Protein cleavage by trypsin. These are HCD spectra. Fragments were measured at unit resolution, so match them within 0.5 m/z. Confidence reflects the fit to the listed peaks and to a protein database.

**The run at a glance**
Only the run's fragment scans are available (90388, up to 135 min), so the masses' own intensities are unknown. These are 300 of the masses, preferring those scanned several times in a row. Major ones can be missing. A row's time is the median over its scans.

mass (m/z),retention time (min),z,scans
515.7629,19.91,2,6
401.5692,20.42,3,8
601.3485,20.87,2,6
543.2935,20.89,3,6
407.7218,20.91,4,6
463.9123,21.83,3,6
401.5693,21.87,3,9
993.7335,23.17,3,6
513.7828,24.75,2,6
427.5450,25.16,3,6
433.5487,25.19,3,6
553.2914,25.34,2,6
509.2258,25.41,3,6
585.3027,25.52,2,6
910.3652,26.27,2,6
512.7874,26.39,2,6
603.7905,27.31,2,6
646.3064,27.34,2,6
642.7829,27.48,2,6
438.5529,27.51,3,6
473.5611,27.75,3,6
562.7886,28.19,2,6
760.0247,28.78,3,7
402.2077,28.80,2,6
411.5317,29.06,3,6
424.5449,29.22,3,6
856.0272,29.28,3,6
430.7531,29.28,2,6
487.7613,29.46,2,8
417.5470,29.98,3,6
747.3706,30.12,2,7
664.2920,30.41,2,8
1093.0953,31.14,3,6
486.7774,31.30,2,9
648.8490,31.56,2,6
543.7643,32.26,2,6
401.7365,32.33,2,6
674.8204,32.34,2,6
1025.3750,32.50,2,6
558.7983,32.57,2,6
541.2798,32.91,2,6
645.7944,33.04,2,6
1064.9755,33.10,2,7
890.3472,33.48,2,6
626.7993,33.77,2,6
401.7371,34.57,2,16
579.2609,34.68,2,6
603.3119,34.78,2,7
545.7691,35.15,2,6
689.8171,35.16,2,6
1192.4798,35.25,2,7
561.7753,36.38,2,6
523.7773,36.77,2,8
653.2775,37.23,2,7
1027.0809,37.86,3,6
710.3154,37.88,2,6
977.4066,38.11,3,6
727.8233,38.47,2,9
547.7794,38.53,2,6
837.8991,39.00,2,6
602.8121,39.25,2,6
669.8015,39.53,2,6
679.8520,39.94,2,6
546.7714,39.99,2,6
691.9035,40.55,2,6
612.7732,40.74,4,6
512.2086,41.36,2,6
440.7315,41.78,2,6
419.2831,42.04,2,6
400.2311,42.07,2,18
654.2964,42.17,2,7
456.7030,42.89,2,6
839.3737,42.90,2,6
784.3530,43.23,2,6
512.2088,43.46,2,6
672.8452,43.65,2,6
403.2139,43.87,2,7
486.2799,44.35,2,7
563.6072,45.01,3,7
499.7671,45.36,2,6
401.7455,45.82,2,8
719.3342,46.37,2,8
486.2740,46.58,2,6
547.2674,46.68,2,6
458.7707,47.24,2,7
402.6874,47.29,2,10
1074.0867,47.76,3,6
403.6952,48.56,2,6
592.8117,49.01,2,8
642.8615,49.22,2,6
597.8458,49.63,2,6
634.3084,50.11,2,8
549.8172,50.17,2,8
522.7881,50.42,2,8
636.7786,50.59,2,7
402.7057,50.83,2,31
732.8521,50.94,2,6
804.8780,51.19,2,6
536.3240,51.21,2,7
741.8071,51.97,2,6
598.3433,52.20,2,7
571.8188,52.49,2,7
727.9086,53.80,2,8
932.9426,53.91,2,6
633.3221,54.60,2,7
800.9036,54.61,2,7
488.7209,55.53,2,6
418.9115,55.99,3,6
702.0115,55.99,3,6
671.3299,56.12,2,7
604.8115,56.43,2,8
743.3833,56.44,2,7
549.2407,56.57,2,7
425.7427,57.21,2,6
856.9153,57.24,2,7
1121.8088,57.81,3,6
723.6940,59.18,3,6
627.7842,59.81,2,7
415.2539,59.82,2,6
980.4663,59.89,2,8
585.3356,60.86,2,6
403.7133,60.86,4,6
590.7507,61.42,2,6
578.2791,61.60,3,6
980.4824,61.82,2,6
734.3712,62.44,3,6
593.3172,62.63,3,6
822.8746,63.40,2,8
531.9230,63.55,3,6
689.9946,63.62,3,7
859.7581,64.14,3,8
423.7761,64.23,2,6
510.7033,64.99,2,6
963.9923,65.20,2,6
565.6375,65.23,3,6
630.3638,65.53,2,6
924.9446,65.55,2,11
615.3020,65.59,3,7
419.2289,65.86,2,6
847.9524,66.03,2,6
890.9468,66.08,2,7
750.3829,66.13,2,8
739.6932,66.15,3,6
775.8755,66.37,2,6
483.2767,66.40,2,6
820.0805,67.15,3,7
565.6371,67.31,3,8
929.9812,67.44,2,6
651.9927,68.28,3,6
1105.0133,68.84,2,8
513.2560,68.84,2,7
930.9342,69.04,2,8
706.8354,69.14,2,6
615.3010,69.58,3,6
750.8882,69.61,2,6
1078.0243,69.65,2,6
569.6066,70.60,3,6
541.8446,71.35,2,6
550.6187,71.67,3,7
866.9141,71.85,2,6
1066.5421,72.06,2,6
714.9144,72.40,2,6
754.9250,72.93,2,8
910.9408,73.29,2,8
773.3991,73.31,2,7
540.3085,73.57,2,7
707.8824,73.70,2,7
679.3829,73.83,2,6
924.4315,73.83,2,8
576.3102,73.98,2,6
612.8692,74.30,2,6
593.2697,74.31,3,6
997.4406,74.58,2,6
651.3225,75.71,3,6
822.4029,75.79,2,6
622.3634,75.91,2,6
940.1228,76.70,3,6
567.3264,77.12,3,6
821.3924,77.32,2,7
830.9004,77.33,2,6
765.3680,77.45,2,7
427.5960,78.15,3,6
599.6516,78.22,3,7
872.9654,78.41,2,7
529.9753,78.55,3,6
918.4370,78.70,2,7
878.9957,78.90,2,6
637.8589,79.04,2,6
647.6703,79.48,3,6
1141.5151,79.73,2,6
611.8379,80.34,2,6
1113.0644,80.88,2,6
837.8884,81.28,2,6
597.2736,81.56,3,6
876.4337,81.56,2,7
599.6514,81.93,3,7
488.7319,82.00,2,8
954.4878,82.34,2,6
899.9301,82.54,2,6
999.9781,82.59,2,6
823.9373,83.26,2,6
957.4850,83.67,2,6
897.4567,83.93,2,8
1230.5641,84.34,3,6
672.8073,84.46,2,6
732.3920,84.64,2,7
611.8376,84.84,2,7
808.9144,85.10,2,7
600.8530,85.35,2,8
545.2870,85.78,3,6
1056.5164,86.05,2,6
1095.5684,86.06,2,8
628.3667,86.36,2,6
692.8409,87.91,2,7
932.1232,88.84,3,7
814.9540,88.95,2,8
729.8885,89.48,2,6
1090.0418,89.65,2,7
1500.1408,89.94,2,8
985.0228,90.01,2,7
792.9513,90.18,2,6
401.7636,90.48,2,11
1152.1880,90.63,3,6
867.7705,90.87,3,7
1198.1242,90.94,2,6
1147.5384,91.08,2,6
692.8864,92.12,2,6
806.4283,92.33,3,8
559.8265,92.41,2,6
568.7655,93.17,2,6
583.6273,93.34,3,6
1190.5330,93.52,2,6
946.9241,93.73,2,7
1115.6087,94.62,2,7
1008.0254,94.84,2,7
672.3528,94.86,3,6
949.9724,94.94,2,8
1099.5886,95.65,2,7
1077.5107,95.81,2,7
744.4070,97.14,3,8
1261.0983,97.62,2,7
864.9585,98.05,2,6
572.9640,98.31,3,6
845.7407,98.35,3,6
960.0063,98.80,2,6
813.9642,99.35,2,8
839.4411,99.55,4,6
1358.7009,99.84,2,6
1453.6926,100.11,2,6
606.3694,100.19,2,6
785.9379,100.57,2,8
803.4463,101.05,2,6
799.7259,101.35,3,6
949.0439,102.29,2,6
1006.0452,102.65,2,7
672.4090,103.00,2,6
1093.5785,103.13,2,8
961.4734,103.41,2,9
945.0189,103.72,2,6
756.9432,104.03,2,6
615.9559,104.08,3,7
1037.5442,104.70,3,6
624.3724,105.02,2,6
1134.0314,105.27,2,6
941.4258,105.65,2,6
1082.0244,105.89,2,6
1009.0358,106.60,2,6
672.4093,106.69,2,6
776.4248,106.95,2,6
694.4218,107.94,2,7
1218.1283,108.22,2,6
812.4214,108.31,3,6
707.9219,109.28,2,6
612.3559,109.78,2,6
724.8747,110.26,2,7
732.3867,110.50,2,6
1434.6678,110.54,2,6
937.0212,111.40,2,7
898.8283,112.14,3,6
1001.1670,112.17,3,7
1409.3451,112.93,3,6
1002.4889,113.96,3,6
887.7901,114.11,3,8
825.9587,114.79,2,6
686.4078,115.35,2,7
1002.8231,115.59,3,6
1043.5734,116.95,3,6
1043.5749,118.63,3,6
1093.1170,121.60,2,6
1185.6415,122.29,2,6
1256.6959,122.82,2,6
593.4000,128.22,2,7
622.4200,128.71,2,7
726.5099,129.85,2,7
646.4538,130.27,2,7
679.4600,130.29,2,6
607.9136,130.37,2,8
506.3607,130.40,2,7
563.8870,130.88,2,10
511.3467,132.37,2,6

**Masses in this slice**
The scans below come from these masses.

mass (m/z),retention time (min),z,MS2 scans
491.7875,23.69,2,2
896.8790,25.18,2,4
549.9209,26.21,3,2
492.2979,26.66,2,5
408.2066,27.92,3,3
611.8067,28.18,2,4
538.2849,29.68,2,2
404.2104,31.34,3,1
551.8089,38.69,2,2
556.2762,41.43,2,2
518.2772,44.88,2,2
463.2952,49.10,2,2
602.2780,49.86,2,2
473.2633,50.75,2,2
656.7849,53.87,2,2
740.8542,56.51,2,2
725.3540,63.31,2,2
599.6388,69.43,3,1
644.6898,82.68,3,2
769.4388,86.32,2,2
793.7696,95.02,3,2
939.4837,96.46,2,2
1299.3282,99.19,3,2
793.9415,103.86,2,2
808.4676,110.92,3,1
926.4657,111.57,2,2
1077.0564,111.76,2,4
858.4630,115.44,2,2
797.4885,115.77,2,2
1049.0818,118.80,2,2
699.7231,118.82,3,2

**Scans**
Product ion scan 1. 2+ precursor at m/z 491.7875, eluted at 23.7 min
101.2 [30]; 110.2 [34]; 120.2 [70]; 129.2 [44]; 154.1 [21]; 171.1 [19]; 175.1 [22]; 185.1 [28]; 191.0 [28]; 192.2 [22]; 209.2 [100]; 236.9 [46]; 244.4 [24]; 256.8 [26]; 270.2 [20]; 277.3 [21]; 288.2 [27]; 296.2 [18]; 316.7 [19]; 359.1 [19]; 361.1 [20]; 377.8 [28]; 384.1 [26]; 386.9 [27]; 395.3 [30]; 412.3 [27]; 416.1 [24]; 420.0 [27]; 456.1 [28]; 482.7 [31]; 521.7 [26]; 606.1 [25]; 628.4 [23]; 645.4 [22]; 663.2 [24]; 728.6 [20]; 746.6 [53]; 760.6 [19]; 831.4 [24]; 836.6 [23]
Matches:
1) HVTSGLAVAK [0.95]
Fragment ions: y1-H2O (129.2) | a2 (209.2) | precursor-H2O++ (482.7) | y7-NH3 (628.4) | y7 (645.4) | y8-H2O (728.6) | y8 (746.6) | b9 (836.6)

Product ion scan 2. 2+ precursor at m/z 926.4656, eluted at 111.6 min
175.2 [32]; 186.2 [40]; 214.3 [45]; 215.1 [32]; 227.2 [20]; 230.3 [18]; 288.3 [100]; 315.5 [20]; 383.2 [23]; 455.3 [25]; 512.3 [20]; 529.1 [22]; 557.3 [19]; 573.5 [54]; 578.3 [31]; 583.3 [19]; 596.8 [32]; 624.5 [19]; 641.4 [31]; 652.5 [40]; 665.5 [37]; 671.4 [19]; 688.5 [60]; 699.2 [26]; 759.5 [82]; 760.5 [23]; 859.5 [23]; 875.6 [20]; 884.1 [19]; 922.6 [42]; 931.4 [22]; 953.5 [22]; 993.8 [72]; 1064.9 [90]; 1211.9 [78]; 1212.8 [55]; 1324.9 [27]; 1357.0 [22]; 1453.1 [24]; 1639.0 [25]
Matches:
1) NVADQLFAAYAN[+0.9840]GLDLR [0.98]
Fragment ions: y1 (175.2) | a2 (186.2) | b2 (214.3) | y2 (288.3) | b4-NH3 (383.2) | y5 (573.5) | b6-NH3 (624.5) | b6 (641.4) | y6-NH3 (671.4) | y6 (688.5) | y7 (759.5) | b8 (859.5) | y8 (922.6) | y9 (993.8) | y10 (1064.9) | y11 (1211.9) | y11 isotope (1212.8) | y12 (1324.9) | y13 (1453.1) | y15 (1639.0)

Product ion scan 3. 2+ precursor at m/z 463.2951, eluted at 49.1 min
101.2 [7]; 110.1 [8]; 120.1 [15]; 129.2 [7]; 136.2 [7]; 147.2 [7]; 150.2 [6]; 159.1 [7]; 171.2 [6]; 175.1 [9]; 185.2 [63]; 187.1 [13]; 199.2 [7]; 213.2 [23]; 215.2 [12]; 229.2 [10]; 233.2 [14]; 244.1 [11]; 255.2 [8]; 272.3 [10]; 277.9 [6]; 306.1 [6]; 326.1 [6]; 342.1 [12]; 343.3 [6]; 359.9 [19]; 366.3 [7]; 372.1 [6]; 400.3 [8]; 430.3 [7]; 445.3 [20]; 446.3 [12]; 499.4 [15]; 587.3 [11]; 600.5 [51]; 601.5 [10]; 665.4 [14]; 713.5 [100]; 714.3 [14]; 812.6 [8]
Matches:
1) LVLTVQPR [0.99]
Fragment ions: y1 (175.1) | a2 (185.2) | b2 (213.2) | y2-NH3 (255.2) | y2 (272.3) | y3 (400.3) | y4 (499.4) | y5 (600.5) | y5 isotope (601.5) | y6 (713.5) | y6 isotope (714.3) | y7 (812.6)

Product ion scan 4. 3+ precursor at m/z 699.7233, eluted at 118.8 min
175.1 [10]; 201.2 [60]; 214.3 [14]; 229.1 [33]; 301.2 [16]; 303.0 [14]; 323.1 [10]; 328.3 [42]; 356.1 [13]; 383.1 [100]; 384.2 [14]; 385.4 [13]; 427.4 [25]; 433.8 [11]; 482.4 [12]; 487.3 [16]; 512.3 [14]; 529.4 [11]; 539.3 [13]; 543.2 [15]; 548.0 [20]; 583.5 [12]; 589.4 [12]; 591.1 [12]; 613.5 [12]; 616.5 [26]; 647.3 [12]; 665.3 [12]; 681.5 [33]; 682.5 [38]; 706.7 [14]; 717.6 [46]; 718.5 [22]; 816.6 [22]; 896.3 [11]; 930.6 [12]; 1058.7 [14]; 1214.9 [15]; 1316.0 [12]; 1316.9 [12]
Matches:
1) DIVVGGAGLTGVELVTELAQR [0.99]
Fragment ions: y1 (175.1) | a2 (201.2) | b4++ (214.3) | b2 (229.1) | b3 (328.3) | b4 (427.4) | y4 (487.3) | y5 (616.5) | y6 (717.6) | y6 isotope (718.5) | y7 (816.6) | y9 (1058.7) | y11 (1214.9) | y12 (1316.0) | y12 isotope (1316.9)

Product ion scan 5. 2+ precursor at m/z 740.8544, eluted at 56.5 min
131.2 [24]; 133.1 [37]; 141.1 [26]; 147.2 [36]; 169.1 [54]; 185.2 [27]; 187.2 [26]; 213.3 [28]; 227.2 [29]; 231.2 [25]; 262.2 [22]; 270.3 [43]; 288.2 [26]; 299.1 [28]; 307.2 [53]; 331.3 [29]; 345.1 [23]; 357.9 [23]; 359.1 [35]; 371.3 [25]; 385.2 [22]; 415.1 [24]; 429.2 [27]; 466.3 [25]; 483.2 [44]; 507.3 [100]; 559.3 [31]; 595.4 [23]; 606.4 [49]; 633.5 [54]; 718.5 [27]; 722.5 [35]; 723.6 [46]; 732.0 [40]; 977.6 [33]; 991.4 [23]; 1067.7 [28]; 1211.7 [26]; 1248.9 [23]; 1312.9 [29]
Matches:
1) PATSM[+15.9949]EELVSLC[+57.0215]K [0.99]
Fragment ions: a2 (141.1) | y1 (147.2) | b2 (169.1) | b3 (270.3) | y2 (307.2) | y4 (507.3) | y5 (606.4) | b6 (633.5) | precursor-H2O++ (732.0) | y8 (977.6) | y10 (1211.7) | y11 (1312.9)

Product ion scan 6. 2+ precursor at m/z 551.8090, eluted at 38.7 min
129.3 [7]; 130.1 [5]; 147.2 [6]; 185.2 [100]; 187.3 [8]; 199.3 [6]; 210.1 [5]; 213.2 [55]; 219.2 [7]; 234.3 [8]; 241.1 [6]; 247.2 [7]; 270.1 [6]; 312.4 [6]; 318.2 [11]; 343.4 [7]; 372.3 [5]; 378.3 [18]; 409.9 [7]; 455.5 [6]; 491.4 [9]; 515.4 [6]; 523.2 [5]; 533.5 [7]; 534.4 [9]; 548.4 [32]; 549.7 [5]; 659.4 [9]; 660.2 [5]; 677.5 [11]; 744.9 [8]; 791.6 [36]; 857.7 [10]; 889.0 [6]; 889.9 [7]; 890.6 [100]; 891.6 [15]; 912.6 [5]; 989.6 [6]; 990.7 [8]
Matches:
1) IVVNEGLGSSK [0.99]
Fragment ions: y1-H2O (129.3) | y1 (147.2) | a2 (185.2) | b2 (213.2) | y2 (234.3) | b3 (312.4) | y4 (378.3) | y5 (491.4) | y6 (548.4) | y7-H2O (659.4) | y7 (677.5) | y8 (791.6) | y9 (890.6) | y9 isotope (891.6) | y10 (989.6)

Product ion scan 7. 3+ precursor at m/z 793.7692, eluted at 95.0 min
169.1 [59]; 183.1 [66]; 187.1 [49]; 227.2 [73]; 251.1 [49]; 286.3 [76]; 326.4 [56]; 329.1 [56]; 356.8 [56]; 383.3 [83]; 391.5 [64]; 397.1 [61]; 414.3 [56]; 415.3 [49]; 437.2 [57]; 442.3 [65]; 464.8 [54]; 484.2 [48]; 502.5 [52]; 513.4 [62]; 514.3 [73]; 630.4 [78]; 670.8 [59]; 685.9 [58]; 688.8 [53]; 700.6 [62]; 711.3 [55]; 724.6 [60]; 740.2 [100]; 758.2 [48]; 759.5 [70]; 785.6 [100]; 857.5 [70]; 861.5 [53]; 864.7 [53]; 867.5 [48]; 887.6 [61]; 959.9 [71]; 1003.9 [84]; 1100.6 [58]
Matches:
1) AAEGIAPKPLDANQM[+15.9949]AALVELLK [0.55]
2) another sequence or form [0.45]
Fragment ions: b4 (329.1) | b5 (442.3) | y4 (502.5) | b6 (513.4) | b14++ (688.8) | y7 (785.6) | y9 or b20++ (1003.9)

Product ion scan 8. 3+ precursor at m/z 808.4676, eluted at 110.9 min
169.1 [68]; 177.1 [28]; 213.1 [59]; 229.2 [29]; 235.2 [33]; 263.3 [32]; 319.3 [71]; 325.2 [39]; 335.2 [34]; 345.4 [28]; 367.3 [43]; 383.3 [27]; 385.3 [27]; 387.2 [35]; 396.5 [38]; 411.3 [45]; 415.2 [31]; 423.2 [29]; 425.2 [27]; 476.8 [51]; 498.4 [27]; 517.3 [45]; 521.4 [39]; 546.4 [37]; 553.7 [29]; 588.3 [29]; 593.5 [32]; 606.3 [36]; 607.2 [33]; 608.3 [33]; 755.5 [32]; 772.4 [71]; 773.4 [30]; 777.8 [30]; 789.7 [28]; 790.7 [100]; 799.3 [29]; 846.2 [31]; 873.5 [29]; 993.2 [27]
Matches: no reliable match

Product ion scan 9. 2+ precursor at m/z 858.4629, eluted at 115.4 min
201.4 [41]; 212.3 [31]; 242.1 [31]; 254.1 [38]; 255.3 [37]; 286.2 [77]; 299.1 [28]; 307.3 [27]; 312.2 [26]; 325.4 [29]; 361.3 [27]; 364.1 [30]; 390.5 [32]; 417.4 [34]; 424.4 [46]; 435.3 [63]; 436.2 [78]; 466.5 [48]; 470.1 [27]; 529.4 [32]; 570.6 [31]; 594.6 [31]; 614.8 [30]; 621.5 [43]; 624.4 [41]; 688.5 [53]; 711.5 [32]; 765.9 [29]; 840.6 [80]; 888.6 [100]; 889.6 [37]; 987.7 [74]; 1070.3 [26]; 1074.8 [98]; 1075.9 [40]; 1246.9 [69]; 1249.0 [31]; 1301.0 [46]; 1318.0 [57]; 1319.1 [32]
Matches:
1) GLDLATASVSLVEDVAR [0.90]
Fragment ions: b3 (286.2) | b5 (470.1) | y6 (688.5) | y8 (888.6) | y8 isotope (889.6) | y9 (987.7) | y10 (1074.8) | y10 isotope (1075.9) | y12 (1246.9) | y13 (1318.0) | y13 isotope (1319.1)

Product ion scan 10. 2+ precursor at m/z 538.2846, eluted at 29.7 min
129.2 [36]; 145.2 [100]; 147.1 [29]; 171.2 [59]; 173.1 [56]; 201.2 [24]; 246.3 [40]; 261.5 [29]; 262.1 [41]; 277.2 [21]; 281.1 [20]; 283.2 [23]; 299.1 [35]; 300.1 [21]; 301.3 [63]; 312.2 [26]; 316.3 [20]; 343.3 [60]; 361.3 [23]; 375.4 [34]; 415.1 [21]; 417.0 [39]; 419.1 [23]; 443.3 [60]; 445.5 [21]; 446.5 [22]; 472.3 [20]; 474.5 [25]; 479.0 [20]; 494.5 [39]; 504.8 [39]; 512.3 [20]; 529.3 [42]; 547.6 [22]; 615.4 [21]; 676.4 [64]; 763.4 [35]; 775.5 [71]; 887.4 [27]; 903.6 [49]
Matches:
1) TAQVETAIDK [0.99]
Fragment ions: y1-H2O (129.2) | a2 (145.2) | y1 (147.1) | b2 (173.1) | y2 (262.1) | b3-H2O (283.2) | b3 (301.3) | y3 (375.4) | y4 (446.5) | y9-H2O++ (479.0) | b5-NH3 (512.3) | y6 (676.4) | y7 (775.5) | y8 (903.6)

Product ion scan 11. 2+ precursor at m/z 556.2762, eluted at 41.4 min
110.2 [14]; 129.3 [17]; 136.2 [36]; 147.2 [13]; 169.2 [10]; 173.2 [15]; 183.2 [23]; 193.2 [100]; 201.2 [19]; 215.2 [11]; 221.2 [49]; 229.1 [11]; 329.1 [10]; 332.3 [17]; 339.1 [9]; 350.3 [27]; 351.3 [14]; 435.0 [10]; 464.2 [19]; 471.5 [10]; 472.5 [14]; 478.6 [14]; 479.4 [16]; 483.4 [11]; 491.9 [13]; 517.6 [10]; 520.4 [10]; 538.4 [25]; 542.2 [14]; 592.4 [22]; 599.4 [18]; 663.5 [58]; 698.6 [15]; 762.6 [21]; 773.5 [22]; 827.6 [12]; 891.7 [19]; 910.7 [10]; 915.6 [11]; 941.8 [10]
Matches:
1) GYEVALM[+15.9949]GQK [0.99]
Fragment ions: imm(Y) (136.2) | y1 (147.2) | a2 (193.2) | b2 (221.2) | y3 or b3-H2O (332.3) | b3 (350.3) | y4 (479.4) | b5 (520.4) | y5 (592.4) | y6 (663.5) | y7 (762.6)

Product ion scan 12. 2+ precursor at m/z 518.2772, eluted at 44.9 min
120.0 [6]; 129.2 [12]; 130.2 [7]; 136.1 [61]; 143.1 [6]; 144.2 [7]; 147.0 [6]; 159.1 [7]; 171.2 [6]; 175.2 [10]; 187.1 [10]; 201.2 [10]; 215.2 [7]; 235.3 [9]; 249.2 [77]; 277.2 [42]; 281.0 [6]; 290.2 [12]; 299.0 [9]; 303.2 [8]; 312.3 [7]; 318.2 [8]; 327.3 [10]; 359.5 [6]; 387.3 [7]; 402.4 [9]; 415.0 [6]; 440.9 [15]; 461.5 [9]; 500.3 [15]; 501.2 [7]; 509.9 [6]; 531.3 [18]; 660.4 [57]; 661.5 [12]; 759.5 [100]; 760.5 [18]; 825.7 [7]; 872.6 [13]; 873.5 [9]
Matches:
1) YLVEEVQR [0.99]
Fragment ions: y1 (175.2) | a2 (249.2) | b2 (277.2) | y2 (303.2) | y3 (402.4) | y4 (531.3) | y5 (660.4) | y5 isotope (661.5) | y6 (759.5) | y6 isotope (760.5) | y7 (872.6) | y7 isotope (873.5)

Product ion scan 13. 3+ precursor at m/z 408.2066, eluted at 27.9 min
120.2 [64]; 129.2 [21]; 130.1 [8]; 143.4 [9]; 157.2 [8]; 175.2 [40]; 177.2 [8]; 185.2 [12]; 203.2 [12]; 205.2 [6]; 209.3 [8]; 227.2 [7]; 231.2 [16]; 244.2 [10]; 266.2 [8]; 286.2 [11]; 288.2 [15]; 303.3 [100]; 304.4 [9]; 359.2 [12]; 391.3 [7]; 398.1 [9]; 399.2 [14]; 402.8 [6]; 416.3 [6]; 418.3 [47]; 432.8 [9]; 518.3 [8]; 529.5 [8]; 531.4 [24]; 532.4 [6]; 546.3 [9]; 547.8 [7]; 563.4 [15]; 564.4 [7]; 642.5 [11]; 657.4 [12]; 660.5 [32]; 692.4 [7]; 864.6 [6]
Matches:
1) KDDGFELDKR [0.99]
Fragment ions: imm(F) (120.2) | y1-H2O (157.2) | y1 (175.2) | b2-NH3 (227.2) | b2 (244.2) | y4++ (266.2) | y2-NH3 (286.2) | y2 (303.3) | b3 (359.2) | b4-NH3 (399.2) | b4 (416.3) | y3 (418.3) | y7++ (432.8) | y4 (531.4) | y4 isotope (532.4) | b5-NH3 (546.3) | y9++ (547.8) | b5 (563.4) | b5 isotope (564.4) | y5 (660.5) | b6 (692.4) | y7 (864.6)

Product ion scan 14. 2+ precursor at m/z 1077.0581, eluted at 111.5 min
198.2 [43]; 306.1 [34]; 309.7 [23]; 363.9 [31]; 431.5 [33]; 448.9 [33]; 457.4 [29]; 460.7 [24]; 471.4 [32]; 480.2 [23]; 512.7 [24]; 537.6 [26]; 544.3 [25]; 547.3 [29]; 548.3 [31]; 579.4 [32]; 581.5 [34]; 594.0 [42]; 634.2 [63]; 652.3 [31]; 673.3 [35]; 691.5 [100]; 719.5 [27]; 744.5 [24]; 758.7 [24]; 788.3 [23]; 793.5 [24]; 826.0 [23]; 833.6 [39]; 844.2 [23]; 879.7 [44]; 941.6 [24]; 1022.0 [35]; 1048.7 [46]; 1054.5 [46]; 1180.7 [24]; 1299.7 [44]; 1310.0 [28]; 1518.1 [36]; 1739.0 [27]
Matches:
1) VFPAPGAGFTFDIAAPYGLNK [0.90]
Fragment ions: y4 (431.5) | y6 (691.5) | y7-H2O (744.5) | y8 (833.6) | b9 (844.2) | y12 (1310.0) | y17 (1739.0)

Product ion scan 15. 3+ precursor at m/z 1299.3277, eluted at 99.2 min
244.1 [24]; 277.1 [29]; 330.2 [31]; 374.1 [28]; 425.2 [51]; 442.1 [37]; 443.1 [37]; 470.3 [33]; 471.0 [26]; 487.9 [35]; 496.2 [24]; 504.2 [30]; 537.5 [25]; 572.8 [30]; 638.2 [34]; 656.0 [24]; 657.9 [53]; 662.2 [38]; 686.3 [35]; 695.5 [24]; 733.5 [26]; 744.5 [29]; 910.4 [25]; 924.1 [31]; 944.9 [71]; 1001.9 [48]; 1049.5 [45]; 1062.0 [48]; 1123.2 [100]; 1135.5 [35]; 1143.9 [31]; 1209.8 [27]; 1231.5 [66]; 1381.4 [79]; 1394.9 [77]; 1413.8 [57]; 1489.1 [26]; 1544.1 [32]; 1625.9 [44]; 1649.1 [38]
Matches: no confident match

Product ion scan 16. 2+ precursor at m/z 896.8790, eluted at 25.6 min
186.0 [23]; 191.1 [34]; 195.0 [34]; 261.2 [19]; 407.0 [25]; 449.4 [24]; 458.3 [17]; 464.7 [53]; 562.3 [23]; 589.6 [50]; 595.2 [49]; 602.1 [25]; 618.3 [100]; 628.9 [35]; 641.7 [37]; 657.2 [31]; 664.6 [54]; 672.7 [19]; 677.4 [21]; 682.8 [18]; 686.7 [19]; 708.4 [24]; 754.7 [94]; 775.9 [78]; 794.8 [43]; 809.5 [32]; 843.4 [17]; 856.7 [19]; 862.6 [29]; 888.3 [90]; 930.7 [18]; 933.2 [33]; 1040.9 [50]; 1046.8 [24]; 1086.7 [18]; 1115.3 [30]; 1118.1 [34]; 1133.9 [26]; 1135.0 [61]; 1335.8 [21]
Matches:
1) NAGQSSDSQGN[+0.9840]GAPQMSR [0.50]
2) NAGQSSDSQ[+0.9840]GNGAPQMSR [0.15]
3) another sequence or form [0.35]
Fragment ions, assuming the first: b5 (458.3) | y5 (618.3) | y6-NH3 (672.7) | y15++ (775.9) | precursor-H2O++ (888.3) | y10 (1046.8) | b12-H2O (1086.7) | y11 (1133.9) | y13 (1335.8)

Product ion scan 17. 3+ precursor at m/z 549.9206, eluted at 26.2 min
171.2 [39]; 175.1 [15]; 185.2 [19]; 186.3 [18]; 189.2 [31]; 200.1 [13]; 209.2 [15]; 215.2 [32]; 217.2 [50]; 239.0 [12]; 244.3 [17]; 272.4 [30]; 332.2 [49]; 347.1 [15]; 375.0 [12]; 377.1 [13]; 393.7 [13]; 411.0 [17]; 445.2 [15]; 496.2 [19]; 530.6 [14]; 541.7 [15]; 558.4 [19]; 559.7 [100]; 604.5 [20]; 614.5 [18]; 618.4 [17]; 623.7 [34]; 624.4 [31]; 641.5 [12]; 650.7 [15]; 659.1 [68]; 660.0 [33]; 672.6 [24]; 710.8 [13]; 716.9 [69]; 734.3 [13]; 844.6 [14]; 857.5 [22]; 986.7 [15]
Matches:
1) TDDAQGNQEGGFRPR [0.99]
Fragment ions: y1 (175.1) | a2 (189.2) | b2 (217.2) | y2 (272.4) | b3 (332.2) | y4-NH3 (558.4) | y10++ (559.7) | y5-H2O or y11-H2O++ (614.5) | y11++ (623.7) | y12++ (659.1)

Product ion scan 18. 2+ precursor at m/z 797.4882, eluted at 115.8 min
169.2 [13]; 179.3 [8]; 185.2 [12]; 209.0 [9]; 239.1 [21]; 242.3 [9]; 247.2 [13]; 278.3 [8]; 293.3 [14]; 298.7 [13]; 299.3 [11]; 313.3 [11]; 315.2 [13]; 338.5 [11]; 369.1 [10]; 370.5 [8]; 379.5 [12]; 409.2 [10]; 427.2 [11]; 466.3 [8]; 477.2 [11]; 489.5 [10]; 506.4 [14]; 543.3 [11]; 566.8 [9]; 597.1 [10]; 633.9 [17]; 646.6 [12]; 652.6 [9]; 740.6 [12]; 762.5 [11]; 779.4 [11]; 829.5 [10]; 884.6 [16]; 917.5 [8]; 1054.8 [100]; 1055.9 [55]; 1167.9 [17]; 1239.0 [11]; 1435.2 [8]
Matches:
1) TLIVLEKQRPTPAK [0.65]
2) another sequence or form [0.35]
Fragment ions: y3 (315.2) | b4-H2O (409.2) | b4 (427.2) | y11++ (633.9) | y9 (1054.8) | y9 isotope (1055.9) | y10 (1167.9)

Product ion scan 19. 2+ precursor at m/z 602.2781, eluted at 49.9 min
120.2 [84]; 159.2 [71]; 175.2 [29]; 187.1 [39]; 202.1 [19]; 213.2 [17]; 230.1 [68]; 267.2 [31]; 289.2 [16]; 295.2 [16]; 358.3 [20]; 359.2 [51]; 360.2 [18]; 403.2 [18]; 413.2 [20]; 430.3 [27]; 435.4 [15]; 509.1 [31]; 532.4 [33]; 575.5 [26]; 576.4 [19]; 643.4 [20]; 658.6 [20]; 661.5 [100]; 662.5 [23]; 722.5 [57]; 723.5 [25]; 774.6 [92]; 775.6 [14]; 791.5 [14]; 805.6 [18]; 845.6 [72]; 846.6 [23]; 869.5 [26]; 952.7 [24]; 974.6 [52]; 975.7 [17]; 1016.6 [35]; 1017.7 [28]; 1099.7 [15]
Matches:
1) NDEAIEELDR [0.99]
Fragment ions: y1 (175.2) | a2 (202.1) | b2-NH3 (213.2) | b2 (230.1) | b3 (359.2) | y3 (403.2) | b4-NH3 (413.2) | b4 (430.3) | y4 (532.4) | y5-H2O (643.4) | y5 (661.5) | y5 isotope (662.5) | y6 (774.6) | y6 isotope (775.6) | y7 (845.6) | y7 isotope (846.6) | y8 (974.6) | y8 isotope (975.7)

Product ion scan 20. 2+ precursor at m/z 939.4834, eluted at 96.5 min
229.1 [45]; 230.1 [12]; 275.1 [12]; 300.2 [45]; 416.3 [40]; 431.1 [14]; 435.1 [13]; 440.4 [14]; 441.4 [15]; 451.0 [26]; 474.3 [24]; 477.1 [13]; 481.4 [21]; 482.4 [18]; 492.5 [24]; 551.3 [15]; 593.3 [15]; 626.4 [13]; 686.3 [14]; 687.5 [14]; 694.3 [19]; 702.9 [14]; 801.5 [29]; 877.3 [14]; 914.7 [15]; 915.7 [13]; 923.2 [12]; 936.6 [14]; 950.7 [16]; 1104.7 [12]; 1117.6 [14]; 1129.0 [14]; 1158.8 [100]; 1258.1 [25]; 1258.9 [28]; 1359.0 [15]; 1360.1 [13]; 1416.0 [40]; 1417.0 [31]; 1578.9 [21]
Matches:
1) VEAYGTVDELNSALGLAR [0.99]
Fragment ions: b2 (229.1) | b3 (300.2) | y4 (416.3) | a5 (492.5) | a6 (593.3) | y7 (687.5) | y8 (801.5) | y9 (914.7) | a9 (936.6) | y11 (1158.8) | y13 (1359.0) | y13 isotope (1360.1) | y14 (1416.0) | y14 isotope (1417.0) | y15 (1578.9)

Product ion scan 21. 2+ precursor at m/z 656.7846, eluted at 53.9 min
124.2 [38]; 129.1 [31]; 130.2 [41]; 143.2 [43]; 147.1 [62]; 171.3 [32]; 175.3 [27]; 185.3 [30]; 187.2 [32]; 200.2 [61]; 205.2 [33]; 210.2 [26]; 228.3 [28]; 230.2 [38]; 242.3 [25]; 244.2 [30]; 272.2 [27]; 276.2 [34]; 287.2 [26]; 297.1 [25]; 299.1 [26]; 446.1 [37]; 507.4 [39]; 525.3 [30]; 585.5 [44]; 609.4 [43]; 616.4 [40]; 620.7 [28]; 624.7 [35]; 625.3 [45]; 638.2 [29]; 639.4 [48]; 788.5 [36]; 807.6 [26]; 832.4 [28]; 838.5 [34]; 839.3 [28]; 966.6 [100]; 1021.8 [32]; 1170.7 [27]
Matches:
1) AAGM[+15.9949]GADNFWEK [0.99]
Fragment ions: y1-H2O (129.1) | b2 (143.2) | y1 (147.1) | b3 (200.2) | y2 (276.2) | y4 (609.4) | y6 (838.5) | y8 (966.6) | y10 (1170.7)

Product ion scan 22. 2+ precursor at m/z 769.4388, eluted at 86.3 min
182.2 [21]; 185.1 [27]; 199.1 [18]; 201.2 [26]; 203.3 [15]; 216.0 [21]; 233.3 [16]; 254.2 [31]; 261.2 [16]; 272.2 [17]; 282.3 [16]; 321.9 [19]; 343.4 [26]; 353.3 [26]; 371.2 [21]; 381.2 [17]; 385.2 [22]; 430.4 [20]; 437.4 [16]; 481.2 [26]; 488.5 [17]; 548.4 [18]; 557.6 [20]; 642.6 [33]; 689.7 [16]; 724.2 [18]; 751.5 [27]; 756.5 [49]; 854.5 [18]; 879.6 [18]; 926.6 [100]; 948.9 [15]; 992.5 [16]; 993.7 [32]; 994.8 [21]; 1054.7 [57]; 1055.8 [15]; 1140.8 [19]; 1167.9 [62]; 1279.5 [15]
Matches:
1) ALSVLQGINPDLAAR [0.99]
Fragment ions: b2 (185.1) | b3-H2O (254.2) | b3 (272.2) | a4 (343.4) | b4-H2O (353.3) | b4 (371.2) | y4 (430.4) | y6 (642.6) | y7 (756.5) | b9-NH3 (879.6) | y9 (926.6) | b10 (993.7) | b10 isotope (994.8) | y10 (1054.7) | y10 isotope (1055.8) | y11 (1167.9)

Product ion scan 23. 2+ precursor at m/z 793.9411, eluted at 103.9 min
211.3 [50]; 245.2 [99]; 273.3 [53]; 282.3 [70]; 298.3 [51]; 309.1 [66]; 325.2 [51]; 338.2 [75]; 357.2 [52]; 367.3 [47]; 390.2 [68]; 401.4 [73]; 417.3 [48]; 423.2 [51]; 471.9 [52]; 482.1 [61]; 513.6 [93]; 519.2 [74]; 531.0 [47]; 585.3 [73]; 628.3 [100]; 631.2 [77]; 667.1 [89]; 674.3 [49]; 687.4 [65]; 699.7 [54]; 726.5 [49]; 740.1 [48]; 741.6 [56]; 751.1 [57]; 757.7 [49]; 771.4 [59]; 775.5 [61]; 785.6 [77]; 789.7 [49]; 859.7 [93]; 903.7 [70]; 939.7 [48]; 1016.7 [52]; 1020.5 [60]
Matches:
1) SQGLNALSEAIIAATK [0.90]
Fragment ions: a3 (245.2) | b3 (273.3) | y4 (390.2) | y7 (687.4) | b8 (771.4) | y9 (903.7) | y10 (1016.7)

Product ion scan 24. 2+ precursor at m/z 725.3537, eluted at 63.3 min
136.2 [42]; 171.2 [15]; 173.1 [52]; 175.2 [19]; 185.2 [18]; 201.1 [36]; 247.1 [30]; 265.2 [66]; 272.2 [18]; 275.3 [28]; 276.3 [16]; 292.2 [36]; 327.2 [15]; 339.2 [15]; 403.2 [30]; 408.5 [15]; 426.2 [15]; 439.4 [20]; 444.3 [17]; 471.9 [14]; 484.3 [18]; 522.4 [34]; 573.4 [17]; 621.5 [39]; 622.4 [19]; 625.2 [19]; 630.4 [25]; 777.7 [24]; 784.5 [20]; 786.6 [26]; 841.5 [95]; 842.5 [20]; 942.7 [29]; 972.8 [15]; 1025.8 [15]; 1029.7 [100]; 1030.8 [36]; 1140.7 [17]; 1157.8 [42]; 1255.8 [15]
Matches:
1) EYQSTGYVFVTR [0.99]
Fragment ions: imm(Y) (136.2) | y1 (175.2) | a2 (265.2) | b2-H2O (275.3) | y2 (276.3) | b3-H2O (403.2) | y8++ (471.9) | y4 (522.4) | y5 (621.5) | y5 isotope (622.4) | y6 (784.5) | y7 (841.5) | y7 isotope (842.5) | y8 (942.7) | y9 (1029.7) | y9 isotope (1030.8) | y10-NH3 (1140.7) | y10 (1157.8)

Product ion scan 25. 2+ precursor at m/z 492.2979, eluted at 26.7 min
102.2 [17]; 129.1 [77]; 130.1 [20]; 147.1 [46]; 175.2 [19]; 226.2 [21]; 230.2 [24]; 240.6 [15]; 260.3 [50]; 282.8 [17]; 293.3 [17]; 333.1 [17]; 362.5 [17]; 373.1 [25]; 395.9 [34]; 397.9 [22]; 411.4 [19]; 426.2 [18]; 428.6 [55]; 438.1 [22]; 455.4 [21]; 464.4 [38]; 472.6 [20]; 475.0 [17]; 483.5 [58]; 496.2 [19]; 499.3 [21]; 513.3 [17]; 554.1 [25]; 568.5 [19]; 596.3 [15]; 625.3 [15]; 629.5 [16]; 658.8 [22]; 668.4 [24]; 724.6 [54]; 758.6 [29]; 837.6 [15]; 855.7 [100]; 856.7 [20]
Matches:
1) KPGNDVLLK [0.99]
Fragment ions: y1-H2O (129.1) | y1 (147.1) | b2 (226.2) | y2 (260.3) | y8++ (428.6) | y4-NH3 (455.4) | y4 (472.6) | precursor-H2O++ (483.5) | b7 (724.6) | y7 (758.6) | b8 (837.6) | y8 (855.7) | y8 isotope (856.7)

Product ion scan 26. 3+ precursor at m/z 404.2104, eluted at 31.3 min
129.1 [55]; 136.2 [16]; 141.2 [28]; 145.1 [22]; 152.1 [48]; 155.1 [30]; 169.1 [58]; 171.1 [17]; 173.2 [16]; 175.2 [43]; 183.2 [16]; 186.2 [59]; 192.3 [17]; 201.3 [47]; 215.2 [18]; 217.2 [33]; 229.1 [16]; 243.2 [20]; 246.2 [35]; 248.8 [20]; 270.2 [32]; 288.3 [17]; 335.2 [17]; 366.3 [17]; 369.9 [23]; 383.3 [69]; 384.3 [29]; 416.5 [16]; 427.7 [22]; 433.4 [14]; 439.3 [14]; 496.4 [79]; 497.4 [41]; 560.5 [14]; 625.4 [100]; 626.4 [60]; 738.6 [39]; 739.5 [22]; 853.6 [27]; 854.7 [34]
Matches:
1) GQATDIEIHAR [0.99]
Fragment ions: b2-NH3 (169.1) | y1 (175.2) | b2 (186.2) | y3++ (192.3) | a3 or y2-NH3 (229.1) | y2 (246.2) | y4++ (248.8) | y3-NH3 (366.3) | y6++ (369.9) | y3 (383.3) | y7++ (427.7) | y4 (496.4) | y5 (625.4) | y6 (738.6) | y6 isotope (739.5) | y7 (853.6)

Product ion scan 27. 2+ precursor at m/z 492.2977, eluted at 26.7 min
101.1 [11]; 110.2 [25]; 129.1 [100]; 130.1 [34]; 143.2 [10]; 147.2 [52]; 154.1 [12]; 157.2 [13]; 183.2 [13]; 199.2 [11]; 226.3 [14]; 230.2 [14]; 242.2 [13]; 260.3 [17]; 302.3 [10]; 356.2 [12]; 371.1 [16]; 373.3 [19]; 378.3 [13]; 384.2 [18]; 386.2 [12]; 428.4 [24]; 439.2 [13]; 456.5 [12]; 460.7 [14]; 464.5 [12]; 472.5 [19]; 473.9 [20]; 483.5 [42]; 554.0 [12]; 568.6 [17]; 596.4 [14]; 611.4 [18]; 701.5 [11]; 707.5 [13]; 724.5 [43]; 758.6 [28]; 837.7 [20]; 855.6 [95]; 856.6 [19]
Same precursor as scan 25 and at about the same time. Shared peaks include scan 25's b7, b8, y1, y2, y4, y7, y8 and y8++.
Matches:
1) KPGNDVLLK [0.99]
Fragment ions: a1 (101.1) | y1-H2O (129.1) | y1 (147.2) | b2 (226.3) | y2 (260.3) | y3 (373.3) | y8++ (428.4) | y4 (472.5) | precursor-H2O++ (483.5) | b6 (611.4) | y6 (701.5) | b7-NH3 (707.5) | b7 (724.5) | y7 (758.6) | b8 (837.7) | y8 (855.6) | y8 isotope (856.6)

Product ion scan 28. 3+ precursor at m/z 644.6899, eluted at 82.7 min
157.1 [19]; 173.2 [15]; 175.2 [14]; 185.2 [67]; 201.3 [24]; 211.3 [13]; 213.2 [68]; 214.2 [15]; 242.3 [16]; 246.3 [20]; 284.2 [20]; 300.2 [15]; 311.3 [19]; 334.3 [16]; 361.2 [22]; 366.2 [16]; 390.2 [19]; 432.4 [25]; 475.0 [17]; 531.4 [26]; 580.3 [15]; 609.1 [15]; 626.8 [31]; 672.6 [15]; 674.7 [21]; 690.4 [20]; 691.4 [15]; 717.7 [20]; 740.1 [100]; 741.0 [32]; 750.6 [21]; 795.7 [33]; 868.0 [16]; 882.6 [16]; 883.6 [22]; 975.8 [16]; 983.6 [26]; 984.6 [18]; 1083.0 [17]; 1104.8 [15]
Matches:
1) VILQPGELVTHAALDEAR [0.98]
Fragment ions: y1-H2O (157.1) | y1 (175.2) | a2 (185.2) | b2 (213.2) | y2 (246.3) | y14++ (740.1) | y8 (882.6) | y9 (983.6) | y9 isotope (984.6)

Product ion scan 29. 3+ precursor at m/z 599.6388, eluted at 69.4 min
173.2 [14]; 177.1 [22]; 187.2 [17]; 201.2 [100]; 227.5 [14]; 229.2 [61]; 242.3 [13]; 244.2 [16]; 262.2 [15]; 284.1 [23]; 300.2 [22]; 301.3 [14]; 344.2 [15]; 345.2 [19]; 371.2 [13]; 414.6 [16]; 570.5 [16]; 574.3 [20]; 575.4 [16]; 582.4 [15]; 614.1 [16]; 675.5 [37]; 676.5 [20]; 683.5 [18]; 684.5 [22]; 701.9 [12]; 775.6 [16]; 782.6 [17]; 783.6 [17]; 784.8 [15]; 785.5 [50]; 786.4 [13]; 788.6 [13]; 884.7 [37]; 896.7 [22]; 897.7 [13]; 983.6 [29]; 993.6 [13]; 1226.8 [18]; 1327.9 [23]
Matches:
1) DIAAVTGGEVVSEDLGHK [0.99]
Fragment ions: a2 (201.2) | b2 (229.2) | y2 (284.1) | b3 (300.2) | b4 (371.2) | y12++ (614.1) | y7 (785.5) | y7 isotope (786.4) | y8 (884.7) | y9 (983.6) | y12 (1226.8) | y13 (1327.9)

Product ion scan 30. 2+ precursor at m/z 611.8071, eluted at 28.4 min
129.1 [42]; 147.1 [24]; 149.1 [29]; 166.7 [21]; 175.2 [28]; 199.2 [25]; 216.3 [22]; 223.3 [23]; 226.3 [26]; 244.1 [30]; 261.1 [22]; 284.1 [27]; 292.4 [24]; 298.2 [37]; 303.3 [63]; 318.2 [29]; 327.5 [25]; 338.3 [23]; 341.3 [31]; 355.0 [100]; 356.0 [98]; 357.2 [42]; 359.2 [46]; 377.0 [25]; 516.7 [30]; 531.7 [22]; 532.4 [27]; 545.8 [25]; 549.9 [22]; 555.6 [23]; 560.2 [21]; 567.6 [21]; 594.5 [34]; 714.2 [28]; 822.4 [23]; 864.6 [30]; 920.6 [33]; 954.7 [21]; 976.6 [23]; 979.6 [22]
Same neutral mass as scan 13, at another charge. The peaks in common include scan 13's b2, b3, y1, y2 and y7.
Matches:
1) KDDGFELDKR [0.98]
Fragment ions: y1 (175.2) | a2 (216.3) | b2-H2O (226.3) | b2 (244.1) | y2 (303.3) | b3-H2O (341.3) | b3 (359.2) | y7 (864.6) | y8 (979.6)

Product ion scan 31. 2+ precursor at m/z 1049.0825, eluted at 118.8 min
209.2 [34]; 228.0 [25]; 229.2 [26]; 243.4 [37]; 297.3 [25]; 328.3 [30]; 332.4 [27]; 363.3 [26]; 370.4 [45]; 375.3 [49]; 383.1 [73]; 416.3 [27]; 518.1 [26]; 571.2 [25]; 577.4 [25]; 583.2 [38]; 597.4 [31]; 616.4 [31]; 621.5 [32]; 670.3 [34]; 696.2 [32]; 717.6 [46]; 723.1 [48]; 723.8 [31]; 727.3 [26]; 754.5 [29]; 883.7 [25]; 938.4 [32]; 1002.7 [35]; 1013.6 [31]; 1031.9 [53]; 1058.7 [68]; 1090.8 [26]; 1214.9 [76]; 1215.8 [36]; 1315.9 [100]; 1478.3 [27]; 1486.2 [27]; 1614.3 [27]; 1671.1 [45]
Same neutral mass as scan 4, in a different charge state and at about the same time. The peaks in common include that scan's b2, b3, y5, y6, y9, y11 and y12.
Matches:
1) DIVVGGAGLTGVELVTELAQR [0.99]
Fragment ions: b2 (229.2) | b3 (328.3) | y5 (616.4) | y6 (717.6) | a9 (754.5) | b10 (883.7) | y9 (1058.7) | y11 (1214.9) | y11 isotope (1215.8) | y12 (1315.9) | y14 (1486.2) | y17 (1671.1)

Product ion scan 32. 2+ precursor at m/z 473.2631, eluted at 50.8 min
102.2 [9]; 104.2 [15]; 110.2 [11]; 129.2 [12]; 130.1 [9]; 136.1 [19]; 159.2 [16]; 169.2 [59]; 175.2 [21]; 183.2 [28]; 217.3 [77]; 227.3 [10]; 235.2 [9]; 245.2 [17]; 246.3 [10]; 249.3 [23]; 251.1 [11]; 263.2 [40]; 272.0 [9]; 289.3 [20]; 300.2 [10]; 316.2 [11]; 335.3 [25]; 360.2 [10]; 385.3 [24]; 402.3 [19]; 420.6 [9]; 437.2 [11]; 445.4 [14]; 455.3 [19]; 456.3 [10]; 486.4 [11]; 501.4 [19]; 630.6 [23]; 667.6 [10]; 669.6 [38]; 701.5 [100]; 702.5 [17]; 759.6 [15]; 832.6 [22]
Matches:
1) LMAEVIGGR [0.99]
Fragment ions: imm(M) (104.2) | y1 (175.2) | a2 (217.3) | b2-H2O (227.3) | b2 (245.2) | y3 (289.3) | b3 (316.2) | y4-NH3 (385.3) | y4 (402.3) | b4 (445.4) | y5 (501.4) | y6 (630.6) | y7 (701.5) | y7 isotope (702.5) | y8 (832.6)

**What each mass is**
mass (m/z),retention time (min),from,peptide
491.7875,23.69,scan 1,HVTSGLAVAK
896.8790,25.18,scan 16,NAGQSSDSQGN[+0.9840]GAPQMSR (uncertain)
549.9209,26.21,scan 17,TDDAQGNQEGGFRPR
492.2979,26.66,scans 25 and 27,KPGNDVLLK
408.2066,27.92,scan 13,KDDGFELDKR
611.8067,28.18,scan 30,KDDGFELDKR
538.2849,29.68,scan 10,TAQVETAIDK
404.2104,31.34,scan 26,GQATDIEIHAR
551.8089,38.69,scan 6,IVVNEGLGSSK
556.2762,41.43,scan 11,GYEVALM[+15.9949]GQK
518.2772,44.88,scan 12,YLVEEVQR
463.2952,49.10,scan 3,LVLTVQPR
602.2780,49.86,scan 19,NDEAIEELDR
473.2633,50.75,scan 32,LMAEVIGGR
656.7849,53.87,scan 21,AAGM[+15.9949]GADNFWEK
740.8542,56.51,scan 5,PATSM[+15.9949]EELVSLC[+57.0215]K
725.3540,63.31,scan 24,EYQSTGYVFVTR
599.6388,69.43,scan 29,DIAAVTGGEVVSEDLGHK
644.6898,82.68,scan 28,VILQPGELVTHAALDEAR
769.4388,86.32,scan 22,ALSVLQGINPDLAAR
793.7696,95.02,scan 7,AAEGIAPKPLDANQM[+15.9949]AALVELLK (uncertain)
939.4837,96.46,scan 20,VEAYGTVDELNSALGLAR
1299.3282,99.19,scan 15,no label
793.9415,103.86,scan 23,SQGLNALSEAIIAATK
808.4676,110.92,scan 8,no label
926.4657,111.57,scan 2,NVADQLFAAYAN[+0.9840]GLDLR
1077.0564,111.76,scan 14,VFPAPGAGFTFDIAAPYGLNK
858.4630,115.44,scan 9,GLDLATASVSLVEDVAR
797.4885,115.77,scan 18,TLIVLEKQRPTPAK (uncertain)
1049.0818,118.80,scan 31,DIVVGGAGLTGVELVTELAQR
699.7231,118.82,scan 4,DIVVGGAGLTGVELVTELAQR